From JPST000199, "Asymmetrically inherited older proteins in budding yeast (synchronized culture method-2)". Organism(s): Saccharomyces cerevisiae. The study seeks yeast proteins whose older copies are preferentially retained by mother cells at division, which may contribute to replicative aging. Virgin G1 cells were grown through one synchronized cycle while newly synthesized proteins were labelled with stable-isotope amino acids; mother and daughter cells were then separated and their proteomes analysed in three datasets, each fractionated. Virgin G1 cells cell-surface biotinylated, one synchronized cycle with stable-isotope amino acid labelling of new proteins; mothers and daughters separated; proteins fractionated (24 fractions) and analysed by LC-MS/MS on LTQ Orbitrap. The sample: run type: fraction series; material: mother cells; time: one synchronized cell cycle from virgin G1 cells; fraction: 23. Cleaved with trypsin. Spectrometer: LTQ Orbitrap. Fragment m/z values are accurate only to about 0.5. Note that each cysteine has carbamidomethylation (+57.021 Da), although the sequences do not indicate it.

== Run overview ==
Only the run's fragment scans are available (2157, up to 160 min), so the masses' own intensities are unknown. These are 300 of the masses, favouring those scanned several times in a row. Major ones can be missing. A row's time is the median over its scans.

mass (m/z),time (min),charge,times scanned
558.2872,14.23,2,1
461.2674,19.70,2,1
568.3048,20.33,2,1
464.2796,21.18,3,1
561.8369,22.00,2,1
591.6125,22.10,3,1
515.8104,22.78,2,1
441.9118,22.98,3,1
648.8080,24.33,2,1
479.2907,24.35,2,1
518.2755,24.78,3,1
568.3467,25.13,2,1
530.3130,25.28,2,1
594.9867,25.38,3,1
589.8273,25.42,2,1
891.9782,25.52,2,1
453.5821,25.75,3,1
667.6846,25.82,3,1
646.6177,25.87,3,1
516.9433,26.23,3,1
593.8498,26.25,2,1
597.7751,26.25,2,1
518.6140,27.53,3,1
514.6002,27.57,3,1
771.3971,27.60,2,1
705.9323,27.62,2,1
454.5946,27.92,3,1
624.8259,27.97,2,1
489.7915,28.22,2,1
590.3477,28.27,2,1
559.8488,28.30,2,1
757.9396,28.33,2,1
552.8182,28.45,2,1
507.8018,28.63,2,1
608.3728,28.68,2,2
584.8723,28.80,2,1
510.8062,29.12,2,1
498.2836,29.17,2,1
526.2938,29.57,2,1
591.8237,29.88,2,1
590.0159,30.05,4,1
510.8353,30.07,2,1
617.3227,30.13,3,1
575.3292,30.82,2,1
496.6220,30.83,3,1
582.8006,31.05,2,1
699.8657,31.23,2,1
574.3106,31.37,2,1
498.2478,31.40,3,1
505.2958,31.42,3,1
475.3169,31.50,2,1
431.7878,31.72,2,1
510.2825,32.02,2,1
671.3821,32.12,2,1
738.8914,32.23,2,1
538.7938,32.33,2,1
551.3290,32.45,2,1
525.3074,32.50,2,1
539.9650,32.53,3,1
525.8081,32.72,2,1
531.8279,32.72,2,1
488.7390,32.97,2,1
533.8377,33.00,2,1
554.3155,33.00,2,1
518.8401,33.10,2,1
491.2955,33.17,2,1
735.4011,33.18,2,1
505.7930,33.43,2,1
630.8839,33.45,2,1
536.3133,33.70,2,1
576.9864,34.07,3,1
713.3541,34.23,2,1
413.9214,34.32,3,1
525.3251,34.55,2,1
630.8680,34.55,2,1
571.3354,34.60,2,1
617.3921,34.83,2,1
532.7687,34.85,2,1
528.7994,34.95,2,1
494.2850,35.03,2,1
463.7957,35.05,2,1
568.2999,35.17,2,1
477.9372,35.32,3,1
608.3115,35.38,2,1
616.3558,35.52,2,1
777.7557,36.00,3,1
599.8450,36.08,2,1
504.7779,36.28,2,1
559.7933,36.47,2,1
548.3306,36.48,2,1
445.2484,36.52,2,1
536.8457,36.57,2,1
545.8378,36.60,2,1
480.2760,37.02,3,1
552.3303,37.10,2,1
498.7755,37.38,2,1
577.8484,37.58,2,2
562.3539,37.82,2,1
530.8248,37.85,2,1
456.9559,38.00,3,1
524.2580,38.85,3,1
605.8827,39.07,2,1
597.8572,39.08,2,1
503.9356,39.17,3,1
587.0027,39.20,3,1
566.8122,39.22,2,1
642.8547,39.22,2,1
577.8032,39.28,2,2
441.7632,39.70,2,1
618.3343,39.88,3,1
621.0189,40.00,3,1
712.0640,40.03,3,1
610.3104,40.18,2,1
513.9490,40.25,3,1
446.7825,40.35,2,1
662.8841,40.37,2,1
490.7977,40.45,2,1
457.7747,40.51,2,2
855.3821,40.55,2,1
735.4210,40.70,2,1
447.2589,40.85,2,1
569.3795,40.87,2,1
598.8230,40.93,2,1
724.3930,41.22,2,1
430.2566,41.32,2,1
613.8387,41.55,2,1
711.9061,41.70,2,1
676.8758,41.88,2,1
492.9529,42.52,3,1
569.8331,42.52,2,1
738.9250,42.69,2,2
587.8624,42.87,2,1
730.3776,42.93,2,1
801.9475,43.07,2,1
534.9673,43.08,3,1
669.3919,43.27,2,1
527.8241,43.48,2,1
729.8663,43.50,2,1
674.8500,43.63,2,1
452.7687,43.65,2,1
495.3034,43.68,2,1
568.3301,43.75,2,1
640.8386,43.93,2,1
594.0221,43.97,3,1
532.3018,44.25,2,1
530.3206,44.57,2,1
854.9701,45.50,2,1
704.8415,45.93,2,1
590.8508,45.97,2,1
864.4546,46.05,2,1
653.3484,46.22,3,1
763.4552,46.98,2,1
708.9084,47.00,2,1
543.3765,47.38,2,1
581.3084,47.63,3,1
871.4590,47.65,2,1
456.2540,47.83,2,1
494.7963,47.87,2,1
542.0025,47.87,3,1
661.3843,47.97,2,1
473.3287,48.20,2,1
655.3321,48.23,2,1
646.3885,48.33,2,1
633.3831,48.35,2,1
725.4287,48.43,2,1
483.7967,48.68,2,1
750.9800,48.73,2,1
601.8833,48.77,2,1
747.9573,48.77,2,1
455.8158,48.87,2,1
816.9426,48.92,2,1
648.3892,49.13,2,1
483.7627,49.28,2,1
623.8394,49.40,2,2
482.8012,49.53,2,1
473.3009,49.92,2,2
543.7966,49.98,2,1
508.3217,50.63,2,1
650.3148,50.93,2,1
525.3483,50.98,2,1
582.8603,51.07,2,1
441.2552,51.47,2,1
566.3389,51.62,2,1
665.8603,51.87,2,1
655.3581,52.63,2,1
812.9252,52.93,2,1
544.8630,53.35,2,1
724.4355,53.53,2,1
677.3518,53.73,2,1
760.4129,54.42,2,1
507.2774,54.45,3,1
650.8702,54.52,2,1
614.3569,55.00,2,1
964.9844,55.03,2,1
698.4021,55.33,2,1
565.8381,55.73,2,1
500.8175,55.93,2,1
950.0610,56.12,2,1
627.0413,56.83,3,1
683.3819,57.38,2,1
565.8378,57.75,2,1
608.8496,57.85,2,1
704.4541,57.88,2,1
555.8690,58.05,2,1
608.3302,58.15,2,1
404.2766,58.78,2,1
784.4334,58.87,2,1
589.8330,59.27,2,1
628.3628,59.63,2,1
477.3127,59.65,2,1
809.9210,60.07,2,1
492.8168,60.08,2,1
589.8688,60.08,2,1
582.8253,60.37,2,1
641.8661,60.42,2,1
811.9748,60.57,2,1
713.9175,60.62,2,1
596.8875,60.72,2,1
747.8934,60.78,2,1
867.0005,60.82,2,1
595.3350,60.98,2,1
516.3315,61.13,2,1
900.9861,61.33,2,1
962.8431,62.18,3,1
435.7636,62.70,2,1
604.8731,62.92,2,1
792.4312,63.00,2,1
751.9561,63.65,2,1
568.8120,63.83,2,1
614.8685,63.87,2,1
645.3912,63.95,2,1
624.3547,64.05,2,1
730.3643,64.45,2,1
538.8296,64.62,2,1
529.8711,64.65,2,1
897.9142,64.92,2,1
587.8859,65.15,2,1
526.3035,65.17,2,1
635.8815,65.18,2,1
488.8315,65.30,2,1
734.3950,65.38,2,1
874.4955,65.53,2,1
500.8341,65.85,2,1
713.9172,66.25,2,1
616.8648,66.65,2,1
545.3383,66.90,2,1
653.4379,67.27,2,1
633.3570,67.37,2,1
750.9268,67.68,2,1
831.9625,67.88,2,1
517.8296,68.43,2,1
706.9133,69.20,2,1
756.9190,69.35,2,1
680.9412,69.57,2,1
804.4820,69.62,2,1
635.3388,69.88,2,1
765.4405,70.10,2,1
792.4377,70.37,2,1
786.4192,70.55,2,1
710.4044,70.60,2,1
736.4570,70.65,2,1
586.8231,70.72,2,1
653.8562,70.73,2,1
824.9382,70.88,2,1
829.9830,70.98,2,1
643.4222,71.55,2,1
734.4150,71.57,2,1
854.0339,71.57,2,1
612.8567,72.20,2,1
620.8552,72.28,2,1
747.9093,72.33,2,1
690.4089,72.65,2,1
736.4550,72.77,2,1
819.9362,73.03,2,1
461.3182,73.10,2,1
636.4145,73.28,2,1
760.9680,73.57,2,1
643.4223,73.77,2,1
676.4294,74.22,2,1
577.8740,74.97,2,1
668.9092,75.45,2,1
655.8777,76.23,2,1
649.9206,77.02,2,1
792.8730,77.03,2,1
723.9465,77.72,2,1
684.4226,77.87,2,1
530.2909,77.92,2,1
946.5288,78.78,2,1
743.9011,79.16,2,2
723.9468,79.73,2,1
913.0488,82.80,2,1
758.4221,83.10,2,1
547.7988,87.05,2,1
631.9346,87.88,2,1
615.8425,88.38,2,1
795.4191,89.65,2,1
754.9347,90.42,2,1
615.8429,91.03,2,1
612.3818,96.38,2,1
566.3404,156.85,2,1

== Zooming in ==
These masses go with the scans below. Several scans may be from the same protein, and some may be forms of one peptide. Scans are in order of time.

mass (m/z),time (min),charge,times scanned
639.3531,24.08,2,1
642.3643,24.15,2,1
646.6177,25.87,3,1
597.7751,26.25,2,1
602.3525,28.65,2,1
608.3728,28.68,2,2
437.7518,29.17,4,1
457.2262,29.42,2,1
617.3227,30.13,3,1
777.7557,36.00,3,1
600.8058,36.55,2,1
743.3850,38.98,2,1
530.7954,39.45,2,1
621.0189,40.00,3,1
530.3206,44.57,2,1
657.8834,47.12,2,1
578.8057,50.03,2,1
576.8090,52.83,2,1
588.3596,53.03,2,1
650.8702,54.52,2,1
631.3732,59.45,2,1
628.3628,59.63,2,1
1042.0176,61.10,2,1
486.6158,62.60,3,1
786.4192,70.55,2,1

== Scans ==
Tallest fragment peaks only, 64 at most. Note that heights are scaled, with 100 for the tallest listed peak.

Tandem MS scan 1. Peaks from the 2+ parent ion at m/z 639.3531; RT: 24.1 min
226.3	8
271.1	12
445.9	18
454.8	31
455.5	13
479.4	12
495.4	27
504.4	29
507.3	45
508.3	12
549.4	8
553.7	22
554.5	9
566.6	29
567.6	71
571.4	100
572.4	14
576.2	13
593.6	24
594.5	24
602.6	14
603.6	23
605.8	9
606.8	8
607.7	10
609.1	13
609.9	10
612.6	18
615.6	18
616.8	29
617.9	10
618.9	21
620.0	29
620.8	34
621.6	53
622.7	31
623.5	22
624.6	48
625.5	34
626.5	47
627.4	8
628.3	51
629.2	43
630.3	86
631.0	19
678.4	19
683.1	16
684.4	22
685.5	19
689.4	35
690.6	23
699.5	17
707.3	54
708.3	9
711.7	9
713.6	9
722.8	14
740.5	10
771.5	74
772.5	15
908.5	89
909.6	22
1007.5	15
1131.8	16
Peak identities: 571.4 (y5+), 684.4 (y6+ +L), 771.5 (y7+ +S), 908.5 (y8+ +H), 454.8 (y8++), 1007.5 (y9+ +V), 504.4 (y9++), 271.1 (b3+ +GNV), 507.3 (b5+ +VH), 594.5 (b6+ +S), 1131.8 (b11+), 689.4 (b7-H2O+), 479.4 (a5+), 630.3 (p-H2O++), 508.3 (b5+ iso1), 572.4 (y5+ iso1), 772.5 (y7+ iso1), 909.6 (y8+ iso1)
Suggested sequence: GNVVHSLPQQAK [0.99]

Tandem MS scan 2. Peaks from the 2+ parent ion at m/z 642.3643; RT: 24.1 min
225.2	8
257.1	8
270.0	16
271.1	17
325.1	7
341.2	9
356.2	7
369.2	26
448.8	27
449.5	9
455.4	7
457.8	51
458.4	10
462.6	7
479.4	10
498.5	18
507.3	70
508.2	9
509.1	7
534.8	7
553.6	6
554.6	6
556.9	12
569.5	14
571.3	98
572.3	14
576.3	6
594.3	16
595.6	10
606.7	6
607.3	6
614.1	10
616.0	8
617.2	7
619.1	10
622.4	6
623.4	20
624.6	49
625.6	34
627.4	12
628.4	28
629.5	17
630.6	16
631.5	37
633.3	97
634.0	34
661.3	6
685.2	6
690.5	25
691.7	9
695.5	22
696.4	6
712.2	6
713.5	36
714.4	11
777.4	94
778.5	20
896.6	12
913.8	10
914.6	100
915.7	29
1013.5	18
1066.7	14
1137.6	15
Against scan 1, the neutral mass is about 6.02 Da heavier. Shared peaks include that scan's b3+, b5+ and b6+. Shifted by that mass, divided by the ion's charge: that scan's y6+ to 690.5, y7+ to 777.4, y8+ to 914.6, y8++ to 457.8, y9+ to 1013.5.
Peak identities: 690.5 (y6+), 777.4 (y7+ +S), 914.6 (y8+ +H), 457.8 (y8++), 1013.5 (y9+ +V), 556.9 (y10++ +V), 614.1 (y11++ +N), 271.1 (b3+ +GNV), 507.3 (b5+ +VH), 594.3 (b6+ +S), 576.3 (b6-H2O+), 479.4 (a5+), 633.3 (p-H2O++), 508.2 (b5+ iso1), 778.5 (y7+ iso1), 915.7 (y8+ iso1)
Suggested sequence: GNVVHSLPQQAK[+6.0201] [0.99]

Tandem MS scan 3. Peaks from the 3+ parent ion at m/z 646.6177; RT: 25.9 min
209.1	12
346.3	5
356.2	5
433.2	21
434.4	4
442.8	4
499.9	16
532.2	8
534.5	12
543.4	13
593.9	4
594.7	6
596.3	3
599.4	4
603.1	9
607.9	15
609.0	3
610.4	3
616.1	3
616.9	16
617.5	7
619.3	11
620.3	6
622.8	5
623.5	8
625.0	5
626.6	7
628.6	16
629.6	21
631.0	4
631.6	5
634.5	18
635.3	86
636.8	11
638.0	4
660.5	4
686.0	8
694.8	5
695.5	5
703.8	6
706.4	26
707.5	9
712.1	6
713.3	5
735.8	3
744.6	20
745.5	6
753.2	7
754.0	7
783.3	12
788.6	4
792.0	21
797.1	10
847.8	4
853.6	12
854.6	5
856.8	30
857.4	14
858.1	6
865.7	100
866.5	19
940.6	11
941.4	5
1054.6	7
Peak identities: 346.3 (y3+ +GNR), 433.2 (y4+ +S), 532.2 (y5+ +V), 619.3 (y6+ +S), 706.4 (y7+ +S), 853.6 (y8+ +F), 940.6 (y9+ +S), 1054.6 (y10+ +N), 596.3 (y11++ +H), 712.1 (y14++ +GSS), 792.0 (y15++ +C), 865.7 (y16++ +F), 209.1 (b2+ +AH), 356.2 (b3+ +F), 442.8 (b8++), 499.9 (b9++ +N), 543.4 (b10++ +S), 616.9 (b11++ +F), 703.8 (b13++ +SS), 797.1 (b15++ +VS), 534.5 (b10-H2O++), 607.9 (b11-H2O++), 744.6 (b14-H2O++), 856.8 (y16-H2O++ or y16-NH3++), 434.4 (y4+ iso1), 620.3 (y6+ iso1), 707.5 (y7+ iso1), 854.6 (y8+ iso1), 941.4 (y9+ iso1)
Suggested sequence: AHFCGSSHNSFSSVSGNR [0.99]

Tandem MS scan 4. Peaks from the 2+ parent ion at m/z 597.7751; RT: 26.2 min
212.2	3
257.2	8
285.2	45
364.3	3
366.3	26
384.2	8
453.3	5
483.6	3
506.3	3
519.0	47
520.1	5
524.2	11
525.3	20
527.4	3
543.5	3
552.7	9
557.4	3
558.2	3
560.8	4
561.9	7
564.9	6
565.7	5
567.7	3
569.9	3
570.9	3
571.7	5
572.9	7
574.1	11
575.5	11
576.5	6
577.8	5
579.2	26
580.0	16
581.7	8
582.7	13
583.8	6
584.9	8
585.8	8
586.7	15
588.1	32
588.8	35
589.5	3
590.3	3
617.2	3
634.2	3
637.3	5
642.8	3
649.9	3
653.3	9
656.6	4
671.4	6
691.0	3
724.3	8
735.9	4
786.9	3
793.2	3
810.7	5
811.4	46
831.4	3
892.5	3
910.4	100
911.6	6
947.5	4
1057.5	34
Peak identities: 364.3 (y3+ +CGK), 524.2 (y4+ +C), 637.3 (y5+ +I), 724.3 (y6+ +S), 811.4 (y7+ +S), 910.4 (y8+ +V), 1057.5 (y9+ +F), 285.2 (b2+ +HF), 384.2 (b3+ +V), 671.4 (b6+ +SSI), 831.4 (b7+ +C), 506.3 (y4-H2O+), 892.5 (y8-H2O+), 366.3 (b3-H2O+), 453.3 (b4-H2O+), 653.3 (b6-H2O+), 257.2 (a2+), 588.8 (p-H2O++), 911.6 (y8+ iso1)
Suggested sequence: HFVSSICCGK [0.99]

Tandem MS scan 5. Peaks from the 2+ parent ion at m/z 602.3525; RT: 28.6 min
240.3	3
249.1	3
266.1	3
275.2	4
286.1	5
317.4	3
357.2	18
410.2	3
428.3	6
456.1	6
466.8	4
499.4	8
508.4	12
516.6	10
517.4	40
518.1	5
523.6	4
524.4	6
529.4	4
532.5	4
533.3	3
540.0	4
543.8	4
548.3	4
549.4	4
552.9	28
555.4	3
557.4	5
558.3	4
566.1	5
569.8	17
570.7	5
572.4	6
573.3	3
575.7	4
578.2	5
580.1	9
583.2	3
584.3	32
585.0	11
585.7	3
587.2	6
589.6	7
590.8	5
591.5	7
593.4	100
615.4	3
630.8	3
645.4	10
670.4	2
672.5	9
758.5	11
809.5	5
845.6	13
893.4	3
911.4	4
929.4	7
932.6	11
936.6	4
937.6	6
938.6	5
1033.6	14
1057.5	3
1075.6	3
Peak identities: 275.2 (y2+ +KK), 645.4 (y5+ +EQL), 758.5 (y6+ +L), 845.6 (y7+ +S), 932.6 (y8+ +S), 466.8 (y8++), 1033.6 (y9+ +T), 517.4 (y9++), 552.9 (y10++ +A), 499.4 (y4-NH3+), 508.4 (y9-H2O++), 670.4 (b7-H2O+), 911.4 (b9-H2O+), 593.4 (p-H2O++)
Suggested sequence: VATSSLEQLKK [0.99]

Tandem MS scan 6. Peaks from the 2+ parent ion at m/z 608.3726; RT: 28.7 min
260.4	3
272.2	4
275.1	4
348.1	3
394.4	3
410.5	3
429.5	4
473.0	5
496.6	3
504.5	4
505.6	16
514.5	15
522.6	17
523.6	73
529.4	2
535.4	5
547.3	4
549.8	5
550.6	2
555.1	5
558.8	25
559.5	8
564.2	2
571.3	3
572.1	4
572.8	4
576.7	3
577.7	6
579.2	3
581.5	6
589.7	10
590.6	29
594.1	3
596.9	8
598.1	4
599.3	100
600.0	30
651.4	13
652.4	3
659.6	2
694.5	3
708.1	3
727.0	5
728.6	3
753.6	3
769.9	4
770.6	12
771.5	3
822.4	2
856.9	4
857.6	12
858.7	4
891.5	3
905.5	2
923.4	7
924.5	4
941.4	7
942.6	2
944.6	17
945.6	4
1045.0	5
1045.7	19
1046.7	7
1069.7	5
Against scan 5, this peptide measures about 12.04 Da heavier. Shifted by that mass, divided by the ion's charge: scan 5's y6+ to 770.6, y7+ to 857.6, y8+ to 944.6, y9+ to 1045.7, y9++ to 523.6.
Peak identities: 770.6 (y6+), 857.6 (y7+ +S), 944.6 (y8+ +S), 1045.7 (y9+ +T), 523.6 (y9++), 558.8 (y10++ +A), 272.2 (b3+ +VAT), 753.6 (y6-NH3+), 514.5 (y9-H2O++), 599.3 (p-H2O++), 771.5 (y6+ iso1), 858.7 (y7+ iso1), 945.6 (y8+ iso1)
Suggested sequence: VATSSLEQLK[+6.0201]K[+6.0201] [0.99]

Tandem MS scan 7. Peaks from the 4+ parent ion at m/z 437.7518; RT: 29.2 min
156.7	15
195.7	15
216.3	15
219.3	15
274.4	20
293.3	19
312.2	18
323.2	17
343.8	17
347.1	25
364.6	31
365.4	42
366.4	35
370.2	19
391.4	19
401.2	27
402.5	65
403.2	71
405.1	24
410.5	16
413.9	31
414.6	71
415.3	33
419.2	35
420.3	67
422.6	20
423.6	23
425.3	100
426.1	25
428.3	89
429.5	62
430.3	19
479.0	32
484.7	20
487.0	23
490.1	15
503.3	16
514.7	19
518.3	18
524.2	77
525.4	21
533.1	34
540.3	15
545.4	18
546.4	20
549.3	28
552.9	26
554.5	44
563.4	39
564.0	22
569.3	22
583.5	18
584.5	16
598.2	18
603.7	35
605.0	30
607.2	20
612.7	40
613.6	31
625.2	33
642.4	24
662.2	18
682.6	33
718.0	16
Peak identities: 312.2 (y2+ +HR), 425.3 (y3+ +I), 524.2 (y4+ +V), 490.1 (y9++), 642.4 (b6+), 563.4 (b11++), 612.7 (b12++ +V), 426.1 (y3+ iso1), 525.4 (y4+ iso1)
Suggested sequence: KGEVEVKPNGSVVIHR [0.99]

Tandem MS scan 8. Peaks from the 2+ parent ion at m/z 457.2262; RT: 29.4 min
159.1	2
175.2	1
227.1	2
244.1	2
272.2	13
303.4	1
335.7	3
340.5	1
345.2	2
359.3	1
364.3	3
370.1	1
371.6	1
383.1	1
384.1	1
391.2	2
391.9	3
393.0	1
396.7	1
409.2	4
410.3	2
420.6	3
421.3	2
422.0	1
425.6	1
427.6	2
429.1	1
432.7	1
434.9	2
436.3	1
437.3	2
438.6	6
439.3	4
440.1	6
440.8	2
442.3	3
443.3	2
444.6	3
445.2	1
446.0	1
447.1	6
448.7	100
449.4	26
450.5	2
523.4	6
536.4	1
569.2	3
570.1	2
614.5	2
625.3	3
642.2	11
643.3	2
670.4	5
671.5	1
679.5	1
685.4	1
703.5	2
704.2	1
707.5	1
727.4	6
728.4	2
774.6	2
Peak identities: 272.2 (y2+ +PR), 409.2 (y3+ +H), 523.4 (y4+ +N), 670.4 (y5+ +F), 335.7 (y5++), 727.4 (y6+ +G), 364.3 (y6++), 642.2 (b5+), 625.3 (b5-NH3+), 448.7 (p-H2O++), 410.3 (y3+ iso1), 643.3 (b5+ iso1), 671.5 (y5+ iso1), 728.4 (y6+ iso1)
Suggested sequence: WGFNHPR [0.99]

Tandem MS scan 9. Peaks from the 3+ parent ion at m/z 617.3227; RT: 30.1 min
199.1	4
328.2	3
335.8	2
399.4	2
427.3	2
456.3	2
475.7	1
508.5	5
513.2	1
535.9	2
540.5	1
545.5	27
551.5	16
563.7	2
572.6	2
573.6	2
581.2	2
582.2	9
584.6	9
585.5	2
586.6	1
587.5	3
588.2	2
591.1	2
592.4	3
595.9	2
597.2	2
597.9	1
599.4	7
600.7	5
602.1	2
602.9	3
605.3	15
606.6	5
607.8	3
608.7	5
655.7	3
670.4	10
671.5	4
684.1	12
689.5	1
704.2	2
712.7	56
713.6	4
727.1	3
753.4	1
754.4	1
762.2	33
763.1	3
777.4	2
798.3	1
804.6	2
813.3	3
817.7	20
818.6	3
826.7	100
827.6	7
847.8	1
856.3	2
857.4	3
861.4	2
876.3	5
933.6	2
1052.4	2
Peak identities: 670.4 (y5+), 655.7 (y10++), 684.1 (y11++ +G), 712.7 (y12++ +G), 762.2 (y13++ +V), 826.7 (y14++ +E), 551.5 (y14+++), 876.3 (y15++ +V), 584.6 (y15+++), 199.1 (b2+ +VV), 328.2 (b3+ +E), 427.3 (b4+ +V), 591.1 (b11++), 817.7 (y14-H2O++), 545.5 (y14-H2O+++), 582.2 (y9++ or b11-H2O++), 671.5 (y5+ iso1)
Suggested sequence: VVEVGGFHNLKPCHTR [0.99]

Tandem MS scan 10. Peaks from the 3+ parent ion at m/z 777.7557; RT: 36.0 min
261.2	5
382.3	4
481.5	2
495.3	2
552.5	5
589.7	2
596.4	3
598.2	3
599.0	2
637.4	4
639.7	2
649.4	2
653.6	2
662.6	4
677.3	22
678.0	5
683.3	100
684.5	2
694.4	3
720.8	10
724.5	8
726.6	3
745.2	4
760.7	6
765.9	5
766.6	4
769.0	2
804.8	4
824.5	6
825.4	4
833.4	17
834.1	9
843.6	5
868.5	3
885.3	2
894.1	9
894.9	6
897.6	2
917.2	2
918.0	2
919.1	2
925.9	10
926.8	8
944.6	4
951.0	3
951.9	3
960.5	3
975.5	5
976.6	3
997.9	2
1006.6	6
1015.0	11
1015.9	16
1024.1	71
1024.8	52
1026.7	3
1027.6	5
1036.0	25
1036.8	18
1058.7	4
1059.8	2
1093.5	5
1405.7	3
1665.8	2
Peak identities: 495.3 (y4+), 596.4 (y5+ +T), 724.5 (y7+ +GA), 897.6 (y18++), 925.9 (y19++ +G), 1024.1 (y21++ +PV), 683.3 (y21+++), 720.8 (y22+++ +I), 481.5 (b5+), 804.8 (b17++), 833.4 (b18++ +G), 868.5 (b19++ +A), 919.1 (b20++ +T), 649.4 (y6-H2O+), 1015.0 (y21-H2O++), 1015.9 (y21-NH3++), 677.3 (y21-H2O+++)
Suggested sequence: GNIPVGK[+6.0201]PGSGATHNTLGATLDNK[+6.0201] [0.90]

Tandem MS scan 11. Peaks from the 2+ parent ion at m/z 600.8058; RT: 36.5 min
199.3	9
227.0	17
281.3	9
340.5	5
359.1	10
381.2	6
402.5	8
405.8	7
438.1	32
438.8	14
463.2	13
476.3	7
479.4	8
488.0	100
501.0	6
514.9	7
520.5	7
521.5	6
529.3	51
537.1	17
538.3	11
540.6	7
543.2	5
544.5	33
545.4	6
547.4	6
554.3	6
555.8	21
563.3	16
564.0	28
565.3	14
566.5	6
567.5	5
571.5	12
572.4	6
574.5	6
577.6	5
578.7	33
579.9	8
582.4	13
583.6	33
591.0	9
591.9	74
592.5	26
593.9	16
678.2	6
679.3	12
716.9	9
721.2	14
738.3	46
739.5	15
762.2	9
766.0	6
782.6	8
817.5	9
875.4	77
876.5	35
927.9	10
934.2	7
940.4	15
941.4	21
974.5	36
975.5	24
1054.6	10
Peak identities: 738.3 (y5+), 875.4 (y6+ +H), 438.1 (y6++), 974.5 (y7+ +V), 488.0 (y7++), 544.5 (y8++ +I), 227.0 (b2+ +II), 463.2 (b4+ +VH), 940.4 (b7+ +CWM), 1054.6 (b8+ +N), 199.3 (a2+), 591.9 (p-H2O++), 739.5 (y5+ iso1), 876.5 (y6+ iso1), 975.5 (y7+ iso1)
Suggested sequence: IIVHCWMNK [0.99]

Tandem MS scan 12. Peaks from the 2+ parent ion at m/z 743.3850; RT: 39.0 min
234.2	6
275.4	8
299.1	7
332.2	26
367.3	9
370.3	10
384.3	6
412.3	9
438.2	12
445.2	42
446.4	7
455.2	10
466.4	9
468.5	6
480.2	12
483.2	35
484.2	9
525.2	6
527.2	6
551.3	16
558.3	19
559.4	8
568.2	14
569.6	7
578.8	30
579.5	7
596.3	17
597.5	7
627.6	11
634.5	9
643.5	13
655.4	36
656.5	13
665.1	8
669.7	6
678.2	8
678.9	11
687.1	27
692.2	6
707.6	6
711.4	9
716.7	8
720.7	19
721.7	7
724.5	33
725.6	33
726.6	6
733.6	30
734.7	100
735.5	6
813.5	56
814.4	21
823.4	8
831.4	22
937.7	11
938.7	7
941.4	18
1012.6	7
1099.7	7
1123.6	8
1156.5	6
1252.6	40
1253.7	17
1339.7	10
Peak identities: 234.2 (y2+ +SK), 468.5 (y4+ +SF), 813.5 (y7+ +PTF), 941.4 (y8+ +K), 1012.6 (y9+ +A), 1099.7 (y10+ +S), 1156.5 (y11+ +G), 578.8 (y11++), 643.5 (y12++ +E), 687.1 (y13++ +S), 1252.6 (b12+), 1339.7 (b13+ +S), 634.5 (y12-H2O++), 527.2 (b6-H2O+), 655.4 (b7-H2O+), 734.7 (p-H2O++), 656.5 (b7-H2O+ iso1), 814.4 (y7+ iso1), 1253.7 (b12+ iso1)
Suggested sequence: ISEGSAKPTFSFSK [0.99]

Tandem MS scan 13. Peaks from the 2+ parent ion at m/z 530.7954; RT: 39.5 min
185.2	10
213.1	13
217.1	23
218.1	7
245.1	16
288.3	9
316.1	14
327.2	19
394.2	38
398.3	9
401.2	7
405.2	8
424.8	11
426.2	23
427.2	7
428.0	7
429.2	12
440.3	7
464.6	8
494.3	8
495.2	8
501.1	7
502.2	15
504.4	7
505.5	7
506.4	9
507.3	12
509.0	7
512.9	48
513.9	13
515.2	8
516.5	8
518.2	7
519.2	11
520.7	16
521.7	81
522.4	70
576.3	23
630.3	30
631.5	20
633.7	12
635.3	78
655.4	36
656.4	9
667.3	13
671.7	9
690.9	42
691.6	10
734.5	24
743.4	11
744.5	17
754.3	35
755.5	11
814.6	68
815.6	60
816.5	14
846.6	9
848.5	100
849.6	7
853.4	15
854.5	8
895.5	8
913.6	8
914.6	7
Peak identities: 394.2 (y3+ +SCK), 635.3 (y5+ +LQ), 734.5 (y6+ +V), 848.5 (y7+ +N), 424.8 (y7++), 213.1 (b2+ +VL), 327.2 (b3+ +N), 426.2 (b4+ +V), 667.3 (b6+ +LQ), 754.3 (b7+ +S), 185.2 (a2+), 398.3 (a4+), 521.7 (p-H2O++), 427.2 (b4+ iso1), 755.5 (b7+ iso1), 849.6 (y7+ iso1)
Suggested sequence: VLNVLQSCK [0.99]

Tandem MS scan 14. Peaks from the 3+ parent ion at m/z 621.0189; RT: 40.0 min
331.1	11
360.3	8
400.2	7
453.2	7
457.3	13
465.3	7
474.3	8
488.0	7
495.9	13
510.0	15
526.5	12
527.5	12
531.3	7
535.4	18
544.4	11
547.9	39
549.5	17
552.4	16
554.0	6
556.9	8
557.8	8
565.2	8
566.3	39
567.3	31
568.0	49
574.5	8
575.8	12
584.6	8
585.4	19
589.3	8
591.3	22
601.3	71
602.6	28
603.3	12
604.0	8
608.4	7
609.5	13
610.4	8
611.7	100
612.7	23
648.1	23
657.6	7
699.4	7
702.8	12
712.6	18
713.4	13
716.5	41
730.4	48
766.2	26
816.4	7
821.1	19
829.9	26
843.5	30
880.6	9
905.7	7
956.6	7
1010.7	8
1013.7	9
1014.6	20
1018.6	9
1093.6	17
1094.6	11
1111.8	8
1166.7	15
Peak identities: 360.3 (y4+), 457.3 (y5+ +P), 544.4 (y6+ +S), 601.3 (y7+ +G), 730.4 (y8+ +E), 843.5 (y9+ +L), 956.6 (y10+ +L), 535.4 (y11++ +I), 1166.7 (y12+ +P), 648.1 (y13++ +K), 716.5 (y14++ +H), 766.2 (y15++ +V), 331.1 (b3+ +AMQ), 905.7 (b8+), 453.2 (b8++), 1018.6 (b9+ +L), 510.0 (b9++), 566.3 (b10++ +L), 702.8 (b13++ +EGS), 829.9 (y16++ or b16++)
Suggested sequence: AMQVHKPILLEGSPGVGK [0.99]

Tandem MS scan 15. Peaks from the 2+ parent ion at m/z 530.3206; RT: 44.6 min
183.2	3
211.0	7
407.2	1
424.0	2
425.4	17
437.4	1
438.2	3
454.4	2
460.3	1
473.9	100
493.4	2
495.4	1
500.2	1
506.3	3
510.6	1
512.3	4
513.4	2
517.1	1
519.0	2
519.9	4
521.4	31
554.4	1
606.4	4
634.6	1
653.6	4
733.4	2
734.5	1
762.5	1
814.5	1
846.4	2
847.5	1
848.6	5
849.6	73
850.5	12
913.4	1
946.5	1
Peak identities: 653.6 (y5+), 849.6 (y7+ +PV), 425.4 (y7++), 473.9 (y8++ +P), 211.0 (b2+ +IP), 506.3 (b5+ +PVV), 183.2 (a2+), 606.4 (a6+), 521.4 (p-H2O++), 850.5 (y7+ iso1)
Suggested sequence: IPPVVQLCK[+6.0201] [0.99]

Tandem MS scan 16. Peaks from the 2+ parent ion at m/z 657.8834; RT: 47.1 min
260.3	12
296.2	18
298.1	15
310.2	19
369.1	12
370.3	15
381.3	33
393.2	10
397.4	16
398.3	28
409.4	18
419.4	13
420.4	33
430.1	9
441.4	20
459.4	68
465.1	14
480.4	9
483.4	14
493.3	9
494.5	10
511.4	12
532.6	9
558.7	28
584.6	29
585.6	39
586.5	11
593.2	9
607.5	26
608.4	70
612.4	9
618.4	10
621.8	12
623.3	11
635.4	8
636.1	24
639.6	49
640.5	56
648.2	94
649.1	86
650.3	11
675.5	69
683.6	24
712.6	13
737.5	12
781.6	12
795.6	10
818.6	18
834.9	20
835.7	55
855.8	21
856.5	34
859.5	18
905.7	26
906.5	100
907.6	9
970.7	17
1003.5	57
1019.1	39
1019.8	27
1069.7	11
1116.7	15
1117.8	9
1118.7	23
Peak identities: 675.5 (y6+), 835.7 (y7+ +C), 906.5 (y8+ +A), 1118.7 (y10+ +VI), 608.4 (y11++ +P), 296.2 (b3+ +VPV), 409.4 (b4+ +I), 480.4 (b5+ +A), 640.5 (b6+ +C), 737.5 (b7+ +P), 381.3 (a4+), 907.6 (y8+ iso1)
Suggested sequence: VPVIACPLPSQK[+6.0201] [0.99]

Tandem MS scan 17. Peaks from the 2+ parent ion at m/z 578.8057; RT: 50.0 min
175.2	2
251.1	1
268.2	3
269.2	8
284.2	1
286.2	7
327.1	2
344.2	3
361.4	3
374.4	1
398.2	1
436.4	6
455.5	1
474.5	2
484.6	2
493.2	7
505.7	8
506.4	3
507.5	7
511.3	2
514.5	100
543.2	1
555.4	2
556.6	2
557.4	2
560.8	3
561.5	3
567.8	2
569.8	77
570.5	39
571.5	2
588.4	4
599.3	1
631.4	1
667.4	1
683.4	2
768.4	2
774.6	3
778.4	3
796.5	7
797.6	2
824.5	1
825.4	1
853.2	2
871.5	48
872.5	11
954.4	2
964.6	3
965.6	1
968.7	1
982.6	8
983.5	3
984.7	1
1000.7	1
Peak identities: 175.2 (y1+ +R), 361.4 (y2+ +W), 474.5 (y3+ +I), 588.4 (y4+ +N), 774.6 (y5+ +W), 871.5 (y6+ +P), 436.4 (y6++), 514.5 (y7++ +R), 286.2 (b2+ +ER), 683.4 (b5+ +PWN), 796.5 (b6+ +I), 982.6 (b7+ +W), 344.2 (y2-NH3+), 268.2 (b2-H2O+), 269.2 (b2-NH3+), 778.4 (b6-H2O+), 964.6 (b7-H2O+), 768.4 (a6+), 569.8 (p-H2O++), 797.6 (b6+ iso1), 872.5 (y6+ iso1), 983.5 (b7+ iso1)
Suggested sequence: ERPWNIWR [0.99]

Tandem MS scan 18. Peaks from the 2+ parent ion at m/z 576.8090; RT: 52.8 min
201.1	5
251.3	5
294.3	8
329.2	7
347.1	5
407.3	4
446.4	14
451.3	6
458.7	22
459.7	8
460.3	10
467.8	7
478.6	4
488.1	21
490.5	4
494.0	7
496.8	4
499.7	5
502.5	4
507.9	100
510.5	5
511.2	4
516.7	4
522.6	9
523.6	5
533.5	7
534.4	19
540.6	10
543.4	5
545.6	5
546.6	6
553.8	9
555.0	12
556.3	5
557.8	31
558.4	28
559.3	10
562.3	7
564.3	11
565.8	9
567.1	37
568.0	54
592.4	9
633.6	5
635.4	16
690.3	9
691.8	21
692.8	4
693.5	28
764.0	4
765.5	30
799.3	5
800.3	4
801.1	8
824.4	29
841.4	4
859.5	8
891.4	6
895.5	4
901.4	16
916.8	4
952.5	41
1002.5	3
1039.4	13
Peak identities: 294.3 (y2+ +FK), 407.3 (y3+ +I), 592.4 (y5+ +NA), 693.5 (y6+ +T), 824.4 (y7+ +M), 895.5 (y8+ +A), 952.5 (y9+ +G), 1039.4 (y10+ +S), 201.1 (b2+ +IS), 329.2 (b4+ +GA), 859.5 (b9+), 543.4 (b6-H2O+), 841.4 (b9-H2O+), 460.3 (b5+ or y4-H2O+), 568.0 (p-H2O++)
Suggested sequence: ISGAMTNAIFK [0.99]

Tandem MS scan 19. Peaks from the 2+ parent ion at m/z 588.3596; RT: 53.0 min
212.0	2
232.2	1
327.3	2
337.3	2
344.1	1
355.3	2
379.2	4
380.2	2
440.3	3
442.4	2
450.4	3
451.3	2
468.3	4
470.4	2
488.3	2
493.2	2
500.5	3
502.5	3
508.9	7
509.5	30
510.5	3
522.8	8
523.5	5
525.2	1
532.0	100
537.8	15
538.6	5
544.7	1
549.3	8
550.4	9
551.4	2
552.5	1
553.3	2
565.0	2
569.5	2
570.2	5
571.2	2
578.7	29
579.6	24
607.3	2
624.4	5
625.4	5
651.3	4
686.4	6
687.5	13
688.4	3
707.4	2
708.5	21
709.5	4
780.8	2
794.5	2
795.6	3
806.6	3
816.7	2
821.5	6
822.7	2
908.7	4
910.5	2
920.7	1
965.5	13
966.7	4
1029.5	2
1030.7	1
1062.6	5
Peak identities: 337.3 (y3+ +ALK[+6.0201]), 451.3 (y4+ +N), 651.3 (y6+ +SI), 708.5 (y7+ +G), 908.7 (y9+ +SI), 965.5 (y10+ +G), 1062.6 (y11+ +P), 532.0 (y11++), 468.3 (b5+), 525.2 (b6+ +G), 910.5 (b10+), 522.8 (y11-H2O++), 707.4 (b8-H2O+), 440.3 (a5+), 709.5 (y7+ iso1), 966.7 (y10+ iso1)
Suggested sequence: IPGSIGSINALK[+6.0201] [0.99]

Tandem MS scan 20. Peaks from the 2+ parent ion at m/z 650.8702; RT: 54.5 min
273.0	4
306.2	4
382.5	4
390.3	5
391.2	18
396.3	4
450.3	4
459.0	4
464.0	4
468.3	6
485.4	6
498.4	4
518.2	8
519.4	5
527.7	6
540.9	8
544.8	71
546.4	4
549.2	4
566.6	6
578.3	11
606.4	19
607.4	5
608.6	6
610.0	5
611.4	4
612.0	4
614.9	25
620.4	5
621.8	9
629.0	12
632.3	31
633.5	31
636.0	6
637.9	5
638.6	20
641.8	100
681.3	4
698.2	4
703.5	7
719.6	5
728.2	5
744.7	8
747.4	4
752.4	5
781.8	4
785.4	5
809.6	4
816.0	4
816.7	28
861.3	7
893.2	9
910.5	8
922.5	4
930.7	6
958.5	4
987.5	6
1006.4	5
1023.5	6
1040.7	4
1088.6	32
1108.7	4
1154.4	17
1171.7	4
Peak identities: 391.2 (y3+ +IMK), 620.4 (y5+ +TQ), 719.6 (y6+ +V), 987.5 (y9+ +GNP), 1088.6 (y10+ +T), 544.8 (y10++), 485.4 (b5+), 910.5 (b9+), 468.3 (b5-NH3+), 641.8 (p-H2O++)
Suggested sequence: IVTGNPVTQIMK [0.99]

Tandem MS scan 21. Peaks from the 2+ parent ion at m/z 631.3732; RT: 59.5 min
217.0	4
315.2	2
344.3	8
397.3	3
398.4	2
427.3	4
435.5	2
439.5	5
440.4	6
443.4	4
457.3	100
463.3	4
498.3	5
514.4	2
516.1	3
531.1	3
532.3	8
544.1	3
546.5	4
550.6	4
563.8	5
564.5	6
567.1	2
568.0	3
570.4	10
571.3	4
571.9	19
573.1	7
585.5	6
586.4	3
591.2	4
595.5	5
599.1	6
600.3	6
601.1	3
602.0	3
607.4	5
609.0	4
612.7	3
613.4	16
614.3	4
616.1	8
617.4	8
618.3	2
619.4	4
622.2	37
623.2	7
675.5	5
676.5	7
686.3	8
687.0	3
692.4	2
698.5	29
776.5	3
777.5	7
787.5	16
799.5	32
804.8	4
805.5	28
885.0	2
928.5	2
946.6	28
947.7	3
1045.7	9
Peak identities: none
Suggested sequence: not identified

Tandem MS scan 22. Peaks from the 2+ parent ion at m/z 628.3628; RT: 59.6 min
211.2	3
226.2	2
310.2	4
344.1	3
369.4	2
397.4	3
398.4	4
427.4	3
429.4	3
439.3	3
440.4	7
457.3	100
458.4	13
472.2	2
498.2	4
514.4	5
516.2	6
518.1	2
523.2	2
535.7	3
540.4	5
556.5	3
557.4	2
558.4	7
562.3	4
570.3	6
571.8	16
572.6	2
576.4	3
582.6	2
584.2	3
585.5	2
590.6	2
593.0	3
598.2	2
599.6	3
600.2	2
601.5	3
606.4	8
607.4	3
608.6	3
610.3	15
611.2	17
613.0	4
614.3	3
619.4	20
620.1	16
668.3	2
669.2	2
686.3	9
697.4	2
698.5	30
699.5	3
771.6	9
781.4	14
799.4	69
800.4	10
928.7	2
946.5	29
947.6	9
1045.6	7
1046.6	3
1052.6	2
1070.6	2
Peak identities: 570.3 (y5+), 698.5 (y7+ +AG), 799.4 (y8+ +T), 946.5 (y9+ +F), 1045.6 (y10+ +V), 571.8 (y11++ +P), 211.2 (b2+ +LP), 310.2 (b3+ +V), 558.4 (b5+ +FT), 686.3 (b7+ +AG), 610.3 (y6-NH3+), 540.4 (b5-H2O+), 668.3 (b7-H2O+), 771.6 (a8+), 457.3 (y4+ or b4+), 781.4 (b8-H2O+ or y8-H2O+), 619.4 (p-H2O++), 620.1 (p-NH3++), 699.5 (y7+ iso1), 800.4 (y8+ iso1), 947.6 (y9+ iso1), 1046.6 (y10+ iso1)
Suggested sequence: LPVFTAGIPQGR [0.99]

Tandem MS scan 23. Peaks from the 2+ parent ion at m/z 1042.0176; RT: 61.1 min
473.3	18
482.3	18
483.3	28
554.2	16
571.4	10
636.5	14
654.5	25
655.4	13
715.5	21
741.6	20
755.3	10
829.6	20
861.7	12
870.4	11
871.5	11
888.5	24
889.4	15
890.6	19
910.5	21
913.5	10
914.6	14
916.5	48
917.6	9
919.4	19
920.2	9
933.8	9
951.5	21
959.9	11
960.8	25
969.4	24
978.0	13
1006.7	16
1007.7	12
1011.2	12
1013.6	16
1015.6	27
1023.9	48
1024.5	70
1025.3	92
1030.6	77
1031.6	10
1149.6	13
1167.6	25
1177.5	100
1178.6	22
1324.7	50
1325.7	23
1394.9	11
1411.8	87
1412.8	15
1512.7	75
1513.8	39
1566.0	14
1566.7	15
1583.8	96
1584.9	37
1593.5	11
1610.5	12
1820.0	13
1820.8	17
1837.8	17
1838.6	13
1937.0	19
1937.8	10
Peak identities: 473.3 (y4+), 715.5 (y6+ +NQ), 829.6 (y7+ +N), 916.5 (y8+ +S), 1030.6 (y9+ +N), 1177.5 (y10+ +F), 1324.7 (y11+ +F), 1411.8 (y12+ +S), 1512.7 (y13+ +T), 1583.8 (y14+ +A), 870.4 (y16++ +GV), 978.0 (y18++ +NT), 1006.7 (y19++ +G), 571.4 (b7+), 1167.6 (b12+), 1837.8 (b18+), 1937.0 (b19+ +V), 1013.6 (y9-NH3+), 1566.7 (y14-NH3+), 482.3 (b6-H2O+), 483.3 (b6-NH3+), 554.2 (b7-NH3+), 888.5 (b10-H2O+), 1149.6 (b12-H2O+), 1820.0 (b18-H2O+), 1820.8 (b18-NH3+), 917.6 (y8+ iso1), 1031.6 (y9+ iso1), 1178.6 (y10+ iso1), 1325.7 (y11+ iso1), 1412.8 (y12+ iso1), 1513.8 (y13+ iso1), 1584.9 (y14+ iso1), 1838.6 (b18+ iso1), 1937.8 (b19+ iso1)
Suggested sequence: AGNTGVATSFFNSNNQNIVK [0.99]

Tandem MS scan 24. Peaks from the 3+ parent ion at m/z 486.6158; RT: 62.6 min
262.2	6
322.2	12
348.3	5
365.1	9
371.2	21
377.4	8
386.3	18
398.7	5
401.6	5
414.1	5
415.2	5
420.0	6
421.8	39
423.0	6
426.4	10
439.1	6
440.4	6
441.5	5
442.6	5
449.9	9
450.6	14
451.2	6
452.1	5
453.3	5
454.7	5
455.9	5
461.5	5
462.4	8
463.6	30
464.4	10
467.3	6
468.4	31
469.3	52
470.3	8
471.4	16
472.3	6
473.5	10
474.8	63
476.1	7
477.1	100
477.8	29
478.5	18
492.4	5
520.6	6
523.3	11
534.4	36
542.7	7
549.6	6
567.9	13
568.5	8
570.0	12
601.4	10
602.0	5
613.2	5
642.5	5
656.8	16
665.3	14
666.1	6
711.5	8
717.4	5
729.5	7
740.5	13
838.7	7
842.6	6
Peak identities: none
Suggested sequence: unassigned

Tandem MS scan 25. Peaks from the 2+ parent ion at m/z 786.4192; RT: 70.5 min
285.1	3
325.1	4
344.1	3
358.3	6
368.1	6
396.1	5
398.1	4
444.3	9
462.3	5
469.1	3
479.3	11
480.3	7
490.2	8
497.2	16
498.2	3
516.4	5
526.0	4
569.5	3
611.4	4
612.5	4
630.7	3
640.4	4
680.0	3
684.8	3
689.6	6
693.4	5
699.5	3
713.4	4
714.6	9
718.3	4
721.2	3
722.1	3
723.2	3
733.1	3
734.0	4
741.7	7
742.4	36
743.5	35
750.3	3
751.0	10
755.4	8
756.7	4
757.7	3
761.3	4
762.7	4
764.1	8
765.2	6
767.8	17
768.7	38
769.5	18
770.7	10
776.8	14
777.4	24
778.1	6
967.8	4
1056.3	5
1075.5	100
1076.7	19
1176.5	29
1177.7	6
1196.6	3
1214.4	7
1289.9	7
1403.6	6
Peak identities: 358.3 (y3+ +PNK), 516.4 (y5+ +SA), 718.3 (y7+ +MA), 1075.5 (y10+ +PLF), 1176.5 (y11+ +T), 1289.9 (y12+ +L), 1403.6 (y13+ +N), 751.0 (y14++ +P), 396.1 (b4+), 497.2 (b5+ +T), 1214.4 (b12+), 479.3 (b5-H2O+), 1196.6 (b12-H2O+), 368.1 (a4+), 469.1 (a5+), 777.4 (p-H2O++), 1076.7 (y10+ iso1), 1177.7 (y11+ iso1)
Suggested sequence: APNLTPLFMASAPNK [0.99]

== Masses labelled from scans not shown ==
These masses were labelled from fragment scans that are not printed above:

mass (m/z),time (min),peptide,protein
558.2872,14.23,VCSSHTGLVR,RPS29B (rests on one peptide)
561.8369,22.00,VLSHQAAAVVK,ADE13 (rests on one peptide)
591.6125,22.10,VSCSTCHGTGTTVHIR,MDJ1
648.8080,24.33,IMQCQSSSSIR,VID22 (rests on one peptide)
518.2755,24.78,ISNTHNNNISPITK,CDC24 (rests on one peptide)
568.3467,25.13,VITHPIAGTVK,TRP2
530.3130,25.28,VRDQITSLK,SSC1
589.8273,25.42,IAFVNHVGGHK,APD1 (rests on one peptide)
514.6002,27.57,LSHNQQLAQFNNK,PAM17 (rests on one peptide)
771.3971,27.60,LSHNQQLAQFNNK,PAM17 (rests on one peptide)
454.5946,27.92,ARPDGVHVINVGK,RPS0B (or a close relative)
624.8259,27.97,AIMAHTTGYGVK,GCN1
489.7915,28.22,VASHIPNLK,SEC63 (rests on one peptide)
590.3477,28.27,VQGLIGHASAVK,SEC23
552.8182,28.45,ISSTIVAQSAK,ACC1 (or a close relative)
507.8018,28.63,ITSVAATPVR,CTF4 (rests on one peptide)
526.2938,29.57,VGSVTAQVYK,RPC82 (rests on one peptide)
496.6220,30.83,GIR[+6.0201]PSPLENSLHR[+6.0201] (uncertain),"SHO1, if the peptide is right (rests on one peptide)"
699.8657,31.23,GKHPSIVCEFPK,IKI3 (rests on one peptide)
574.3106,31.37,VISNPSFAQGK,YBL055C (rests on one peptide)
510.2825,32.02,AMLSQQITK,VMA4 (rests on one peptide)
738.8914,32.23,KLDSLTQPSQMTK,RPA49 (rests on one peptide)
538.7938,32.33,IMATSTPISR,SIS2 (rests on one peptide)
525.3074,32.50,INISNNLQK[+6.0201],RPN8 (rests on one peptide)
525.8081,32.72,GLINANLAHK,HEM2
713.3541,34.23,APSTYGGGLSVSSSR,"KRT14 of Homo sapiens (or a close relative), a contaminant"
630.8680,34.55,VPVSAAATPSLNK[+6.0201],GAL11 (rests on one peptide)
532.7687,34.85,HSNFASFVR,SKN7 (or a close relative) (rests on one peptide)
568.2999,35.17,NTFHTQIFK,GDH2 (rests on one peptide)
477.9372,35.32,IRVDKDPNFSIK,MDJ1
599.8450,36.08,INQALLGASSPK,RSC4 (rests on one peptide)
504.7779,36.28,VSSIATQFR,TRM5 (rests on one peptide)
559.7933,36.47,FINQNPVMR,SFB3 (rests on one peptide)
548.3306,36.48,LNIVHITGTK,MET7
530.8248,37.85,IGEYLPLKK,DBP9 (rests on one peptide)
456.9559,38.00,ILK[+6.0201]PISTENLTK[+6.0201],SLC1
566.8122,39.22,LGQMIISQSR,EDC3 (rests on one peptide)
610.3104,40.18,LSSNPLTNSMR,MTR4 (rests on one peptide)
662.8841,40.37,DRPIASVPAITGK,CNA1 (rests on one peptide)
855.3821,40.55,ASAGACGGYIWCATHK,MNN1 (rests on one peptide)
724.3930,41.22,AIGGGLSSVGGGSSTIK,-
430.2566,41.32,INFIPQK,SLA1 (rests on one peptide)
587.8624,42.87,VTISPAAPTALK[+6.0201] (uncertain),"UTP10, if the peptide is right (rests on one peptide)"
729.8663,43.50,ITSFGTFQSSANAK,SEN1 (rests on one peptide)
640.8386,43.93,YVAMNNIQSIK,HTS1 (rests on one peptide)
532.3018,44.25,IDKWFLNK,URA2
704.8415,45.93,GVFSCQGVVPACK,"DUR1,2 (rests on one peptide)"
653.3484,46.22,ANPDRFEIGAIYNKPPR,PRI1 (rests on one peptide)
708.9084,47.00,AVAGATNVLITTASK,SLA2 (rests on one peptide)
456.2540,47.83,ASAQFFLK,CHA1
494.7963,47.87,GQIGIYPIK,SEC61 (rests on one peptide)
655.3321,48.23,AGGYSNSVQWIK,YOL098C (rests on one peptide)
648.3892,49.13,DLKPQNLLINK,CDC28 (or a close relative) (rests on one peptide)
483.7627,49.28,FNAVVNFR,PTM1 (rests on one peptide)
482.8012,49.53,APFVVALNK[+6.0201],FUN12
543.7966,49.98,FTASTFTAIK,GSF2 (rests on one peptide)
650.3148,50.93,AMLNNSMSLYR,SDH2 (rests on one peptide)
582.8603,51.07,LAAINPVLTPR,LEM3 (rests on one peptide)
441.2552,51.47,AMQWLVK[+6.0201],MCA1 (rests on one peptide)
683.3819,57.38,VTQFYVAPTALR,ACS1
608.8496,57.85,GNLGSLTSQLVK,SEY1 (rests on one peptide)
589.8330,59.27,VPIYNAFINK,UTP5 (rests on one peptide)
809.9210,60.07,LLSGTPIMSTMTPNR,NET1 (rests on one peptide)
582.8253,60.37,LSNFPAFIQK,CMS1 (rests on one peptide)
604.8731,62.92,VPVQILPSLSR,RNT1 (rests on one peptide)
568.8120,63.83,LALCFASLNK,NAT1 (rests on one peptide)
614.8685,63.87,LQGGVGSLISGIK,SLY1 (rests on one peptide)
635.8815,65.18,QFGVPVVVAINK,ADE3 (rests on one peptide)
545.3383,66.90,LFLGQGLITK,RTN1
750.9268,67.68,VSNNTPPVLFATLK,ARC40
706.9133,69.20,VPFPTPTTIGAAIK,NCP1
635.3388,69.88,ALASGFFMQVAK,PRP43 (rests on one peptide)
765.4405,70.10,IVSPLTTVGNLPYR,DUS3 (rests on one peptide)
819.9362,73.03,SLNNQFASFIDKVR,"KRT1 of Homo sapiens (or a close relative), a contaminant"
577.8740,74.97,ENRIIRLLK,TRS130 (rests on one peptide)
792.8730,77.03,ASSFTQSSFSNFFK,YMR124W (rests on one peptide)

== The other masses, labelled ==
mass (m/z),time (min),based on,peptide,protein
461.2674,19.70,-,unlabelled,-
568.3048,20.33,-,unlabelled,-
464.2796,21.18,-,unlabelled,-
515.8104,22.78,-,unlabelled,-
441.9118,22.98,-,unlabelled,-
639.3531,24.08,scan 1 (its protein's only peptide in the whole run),GNVVHSLPQQAK,YGR054W (rests on one peptide)
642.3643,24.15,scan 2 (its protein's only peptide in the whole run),GNVVHSLPQQAK[+6.0201],YGR054W (rests on one peptide)
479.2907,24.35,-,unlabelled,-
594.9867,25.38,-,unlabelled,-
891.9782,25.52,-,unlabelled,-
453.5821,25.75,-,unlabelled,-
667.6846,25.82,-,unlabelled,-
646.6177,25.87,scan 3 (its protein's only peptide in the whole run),AHFCGSSHNSFSSVSGNR,SKY1 (rests on one peptide)
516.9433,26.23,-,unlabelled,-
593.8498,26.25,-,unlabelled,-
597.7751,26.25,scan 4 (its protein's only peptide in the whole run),HFVSSICCGK,TRM82 (rests on one peptide)
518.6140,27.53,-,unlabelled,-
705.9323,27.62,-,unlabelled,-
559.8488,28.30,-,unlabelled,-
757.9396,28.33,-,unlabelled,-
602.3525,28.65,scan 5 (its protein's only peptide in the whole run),VATSSLEQLKK,NQM1 (rests on one peptide)
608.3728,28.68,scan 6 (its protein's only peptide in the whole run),VATSSLEQLK[+6.0201]K[+6.0201],NQM1 (rests on one peptide)
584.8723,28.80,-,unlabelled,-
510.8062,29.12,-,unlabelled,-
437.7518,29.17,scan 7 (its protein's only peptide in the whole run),KGEVEVKPNGSVVIHR,MHP1 (rests on one peptide)
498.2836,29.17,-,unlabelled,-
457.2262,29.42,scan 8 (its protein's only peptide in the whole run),WGFNHPR,GAD1 (rests on one peptide)
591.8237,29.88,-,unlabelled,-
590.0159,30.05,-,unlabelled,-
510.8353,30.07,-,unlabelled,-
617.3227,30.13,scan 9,VVEVGGFHNLKPCHTR,GUT2
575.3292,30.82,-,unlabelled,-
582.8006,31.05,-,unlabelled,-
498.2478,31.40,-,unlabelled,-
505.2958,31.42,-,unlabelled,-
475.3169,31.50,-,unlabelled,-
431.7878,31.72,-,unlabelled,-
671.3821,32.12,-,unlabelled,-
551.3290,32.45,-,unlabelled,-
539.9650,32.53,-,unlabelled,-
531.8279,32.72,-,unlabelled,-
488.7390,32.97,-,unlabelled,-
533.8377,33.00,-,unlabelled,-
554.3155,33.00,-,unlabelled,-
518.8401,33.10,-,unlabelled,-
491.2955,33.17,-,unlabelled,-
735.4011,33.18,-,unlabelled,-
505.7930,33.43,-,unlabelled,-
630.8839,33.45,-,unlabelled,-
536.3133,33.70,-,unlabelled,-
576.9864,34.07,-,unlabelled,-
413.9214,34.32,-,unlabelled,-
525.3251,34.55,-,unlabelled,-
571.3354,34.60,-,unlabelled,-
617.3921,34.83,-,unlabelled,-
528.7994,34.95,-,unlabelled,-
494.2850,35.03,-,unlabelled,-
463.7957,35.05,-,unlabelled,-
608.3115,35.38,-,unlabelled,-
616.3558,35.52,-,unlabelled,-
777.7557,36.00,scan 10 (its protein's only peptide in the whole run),GNIPVGK[+6.0201]PGSGATHNTLGATLDNK[+6.0201],GRE2 (rests on one peptide)
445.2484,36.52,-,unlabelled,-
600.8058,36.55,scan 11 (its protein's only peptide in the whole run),IIVHCWMNK,CDC73 (rests on one peptide)
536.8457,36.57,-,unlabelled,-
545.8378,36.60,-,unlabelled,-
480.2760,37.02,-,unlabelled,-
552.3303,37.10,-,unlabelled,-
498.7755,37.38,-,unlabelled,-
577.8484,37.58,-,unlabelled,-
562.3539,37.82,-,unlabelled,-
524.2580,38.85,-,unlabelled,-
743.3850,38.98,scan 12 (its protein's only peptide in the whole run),ISEGSAKPTFSFSK,NUP1 (rests on one peptide)
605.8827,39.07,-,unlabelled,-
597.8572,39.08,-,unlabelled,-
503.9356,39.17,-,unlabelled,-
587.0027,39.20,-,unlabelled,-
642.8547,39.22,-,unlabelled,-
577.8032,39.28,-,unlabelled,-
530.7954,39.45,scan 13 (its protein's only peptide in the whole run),VLNVLQSCK,RFC3 (rests on one peptide)
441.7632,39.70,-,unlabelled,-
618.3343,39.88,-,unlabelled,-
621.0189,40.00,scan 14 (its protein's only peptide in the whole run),AMQVHKPILLEGSPGVGK,MDN1 (rests on one peptide)
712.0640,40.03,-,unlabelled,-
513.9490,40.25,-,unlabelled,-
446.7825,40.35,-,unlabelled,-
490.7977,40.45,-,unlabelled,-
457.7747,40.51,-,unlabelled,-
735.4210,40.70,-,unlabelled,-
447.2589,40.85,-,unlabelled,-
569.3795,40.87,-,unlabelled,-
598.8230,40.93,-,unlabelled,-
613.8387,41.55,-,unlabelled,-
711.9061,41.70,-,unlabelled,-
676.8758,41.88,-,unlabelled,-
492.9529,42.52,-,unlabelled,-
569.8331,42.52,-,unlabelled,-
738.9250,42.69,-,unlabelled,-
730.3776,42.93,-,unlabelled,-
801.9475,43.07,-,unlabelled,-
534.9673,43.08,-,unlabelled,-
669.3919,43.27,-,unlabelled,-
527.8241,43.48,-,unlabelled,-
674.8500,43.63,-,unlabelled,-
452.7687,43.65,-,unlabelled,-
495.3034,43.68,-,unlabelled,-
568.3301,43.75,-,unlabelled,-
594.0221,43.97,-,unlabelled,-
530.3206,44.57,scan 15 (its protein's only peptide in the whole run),IPPVVQLCK[+6.0201],STO1 (rests on one peptide)
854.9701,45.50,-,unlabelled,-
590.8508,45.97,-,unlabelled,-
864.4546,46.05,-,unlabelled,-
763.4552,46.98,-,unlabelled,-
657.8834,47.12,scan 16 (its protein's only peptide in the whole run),VPVIACPLPSQK[+6.0201],CUL3 (rests on one peptide)
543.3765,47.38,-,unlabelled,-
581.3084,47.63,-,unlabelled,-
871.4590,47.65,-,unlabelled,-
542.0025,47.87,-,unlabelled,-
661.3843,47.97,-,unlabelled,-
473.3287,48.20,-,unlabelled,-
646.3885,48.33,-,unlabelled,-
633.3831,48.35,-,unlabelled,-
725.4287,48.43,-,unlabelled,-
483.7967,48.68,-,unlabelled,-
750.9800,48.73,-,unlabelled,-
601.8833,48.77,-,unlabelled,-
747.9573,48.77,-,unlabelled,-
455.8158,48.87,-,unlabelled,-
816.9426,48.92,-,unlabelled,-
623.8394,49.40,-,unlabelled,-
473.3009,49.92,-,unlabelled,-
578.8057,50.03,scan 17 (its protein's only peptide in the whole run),ERPWNIWR,SHB17 (rests on one peptide)
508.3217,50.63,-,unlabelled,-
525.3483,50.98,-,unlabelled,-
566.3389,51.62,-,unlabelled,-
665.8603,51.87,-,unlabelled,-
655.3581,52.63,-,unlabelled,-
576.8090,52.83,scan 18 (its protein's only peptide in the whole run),ISGAMTNAIFK,CKI1 (rests on one peptide)
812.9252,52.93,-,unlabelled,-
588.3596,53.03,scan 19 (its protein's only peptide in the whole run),IPGSIGSINALK[+6.0201],BEM2 (rests on one peptide)
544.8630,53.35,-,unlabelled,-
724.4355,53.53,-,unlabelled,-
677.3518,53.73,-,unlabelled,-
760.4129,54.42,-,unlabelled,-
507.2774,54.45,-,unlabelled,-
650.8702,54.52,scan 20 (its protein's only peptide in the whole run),IVTGNPVTQIMK,HEM14 (rests on one peptide)
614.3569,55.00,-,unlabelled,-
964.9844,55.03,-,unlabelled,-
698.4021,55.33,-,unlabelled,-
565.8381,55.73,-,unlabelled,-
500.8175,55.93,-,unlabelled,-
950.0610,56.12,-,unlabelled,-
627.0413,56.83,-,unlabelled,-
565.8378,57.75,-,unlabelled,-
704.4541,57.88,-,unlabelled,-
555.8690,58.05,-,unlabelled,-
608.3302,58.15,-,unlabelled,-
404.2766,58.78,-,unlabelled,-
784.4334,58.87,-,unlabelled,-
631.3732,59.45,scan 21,unlabelled,-
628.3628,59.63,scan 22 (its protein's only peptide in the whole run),LPVFTAGIPQGR,KEL1 (rests on one peptide)
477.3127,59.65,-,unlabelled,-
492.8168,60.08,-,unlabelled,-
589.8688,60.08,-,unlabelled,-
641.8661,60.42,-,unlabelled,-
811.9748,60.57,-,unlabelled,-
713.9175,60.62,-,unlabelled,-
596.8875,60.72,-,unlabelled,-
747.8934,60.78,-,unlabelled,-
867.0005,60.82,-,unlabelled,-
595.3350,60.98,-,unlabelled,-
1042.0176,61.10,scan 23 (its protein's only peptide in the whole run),AGNTGVATSFFNSNNQNIVK,DBP1 (rests on one peptide)
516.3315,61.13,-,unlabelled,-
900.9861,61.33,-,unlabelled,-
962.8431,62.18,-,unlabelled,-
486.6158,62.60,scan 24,unlabelled,-
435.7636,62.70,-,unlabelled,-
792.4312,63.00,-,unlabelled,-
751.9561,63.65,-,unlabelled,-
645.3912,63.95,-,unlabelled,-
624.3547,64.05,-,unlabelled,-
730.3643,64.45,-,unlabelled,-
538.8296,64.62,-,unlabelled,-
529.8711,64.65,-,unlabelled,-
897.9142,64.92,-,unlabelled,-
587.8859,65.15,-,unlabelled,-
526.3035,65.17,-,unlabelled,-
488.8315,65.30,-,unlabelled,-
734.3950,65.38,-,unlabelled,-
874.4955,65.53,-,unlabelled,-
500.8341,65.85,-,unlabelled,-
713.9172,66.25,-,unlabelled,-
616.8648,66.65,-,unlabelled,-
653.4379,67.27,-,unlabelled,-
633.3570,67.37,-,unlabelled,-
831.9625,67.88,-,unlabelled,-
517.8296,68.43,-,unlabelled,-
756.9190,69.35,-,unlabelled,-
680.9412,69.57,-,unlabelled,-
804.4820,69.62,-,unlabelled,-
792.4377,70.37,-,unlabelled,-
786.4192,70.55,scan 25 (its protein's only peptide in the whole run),APNLTPLFMASAPNK,BPL1 (rests on one peptide)
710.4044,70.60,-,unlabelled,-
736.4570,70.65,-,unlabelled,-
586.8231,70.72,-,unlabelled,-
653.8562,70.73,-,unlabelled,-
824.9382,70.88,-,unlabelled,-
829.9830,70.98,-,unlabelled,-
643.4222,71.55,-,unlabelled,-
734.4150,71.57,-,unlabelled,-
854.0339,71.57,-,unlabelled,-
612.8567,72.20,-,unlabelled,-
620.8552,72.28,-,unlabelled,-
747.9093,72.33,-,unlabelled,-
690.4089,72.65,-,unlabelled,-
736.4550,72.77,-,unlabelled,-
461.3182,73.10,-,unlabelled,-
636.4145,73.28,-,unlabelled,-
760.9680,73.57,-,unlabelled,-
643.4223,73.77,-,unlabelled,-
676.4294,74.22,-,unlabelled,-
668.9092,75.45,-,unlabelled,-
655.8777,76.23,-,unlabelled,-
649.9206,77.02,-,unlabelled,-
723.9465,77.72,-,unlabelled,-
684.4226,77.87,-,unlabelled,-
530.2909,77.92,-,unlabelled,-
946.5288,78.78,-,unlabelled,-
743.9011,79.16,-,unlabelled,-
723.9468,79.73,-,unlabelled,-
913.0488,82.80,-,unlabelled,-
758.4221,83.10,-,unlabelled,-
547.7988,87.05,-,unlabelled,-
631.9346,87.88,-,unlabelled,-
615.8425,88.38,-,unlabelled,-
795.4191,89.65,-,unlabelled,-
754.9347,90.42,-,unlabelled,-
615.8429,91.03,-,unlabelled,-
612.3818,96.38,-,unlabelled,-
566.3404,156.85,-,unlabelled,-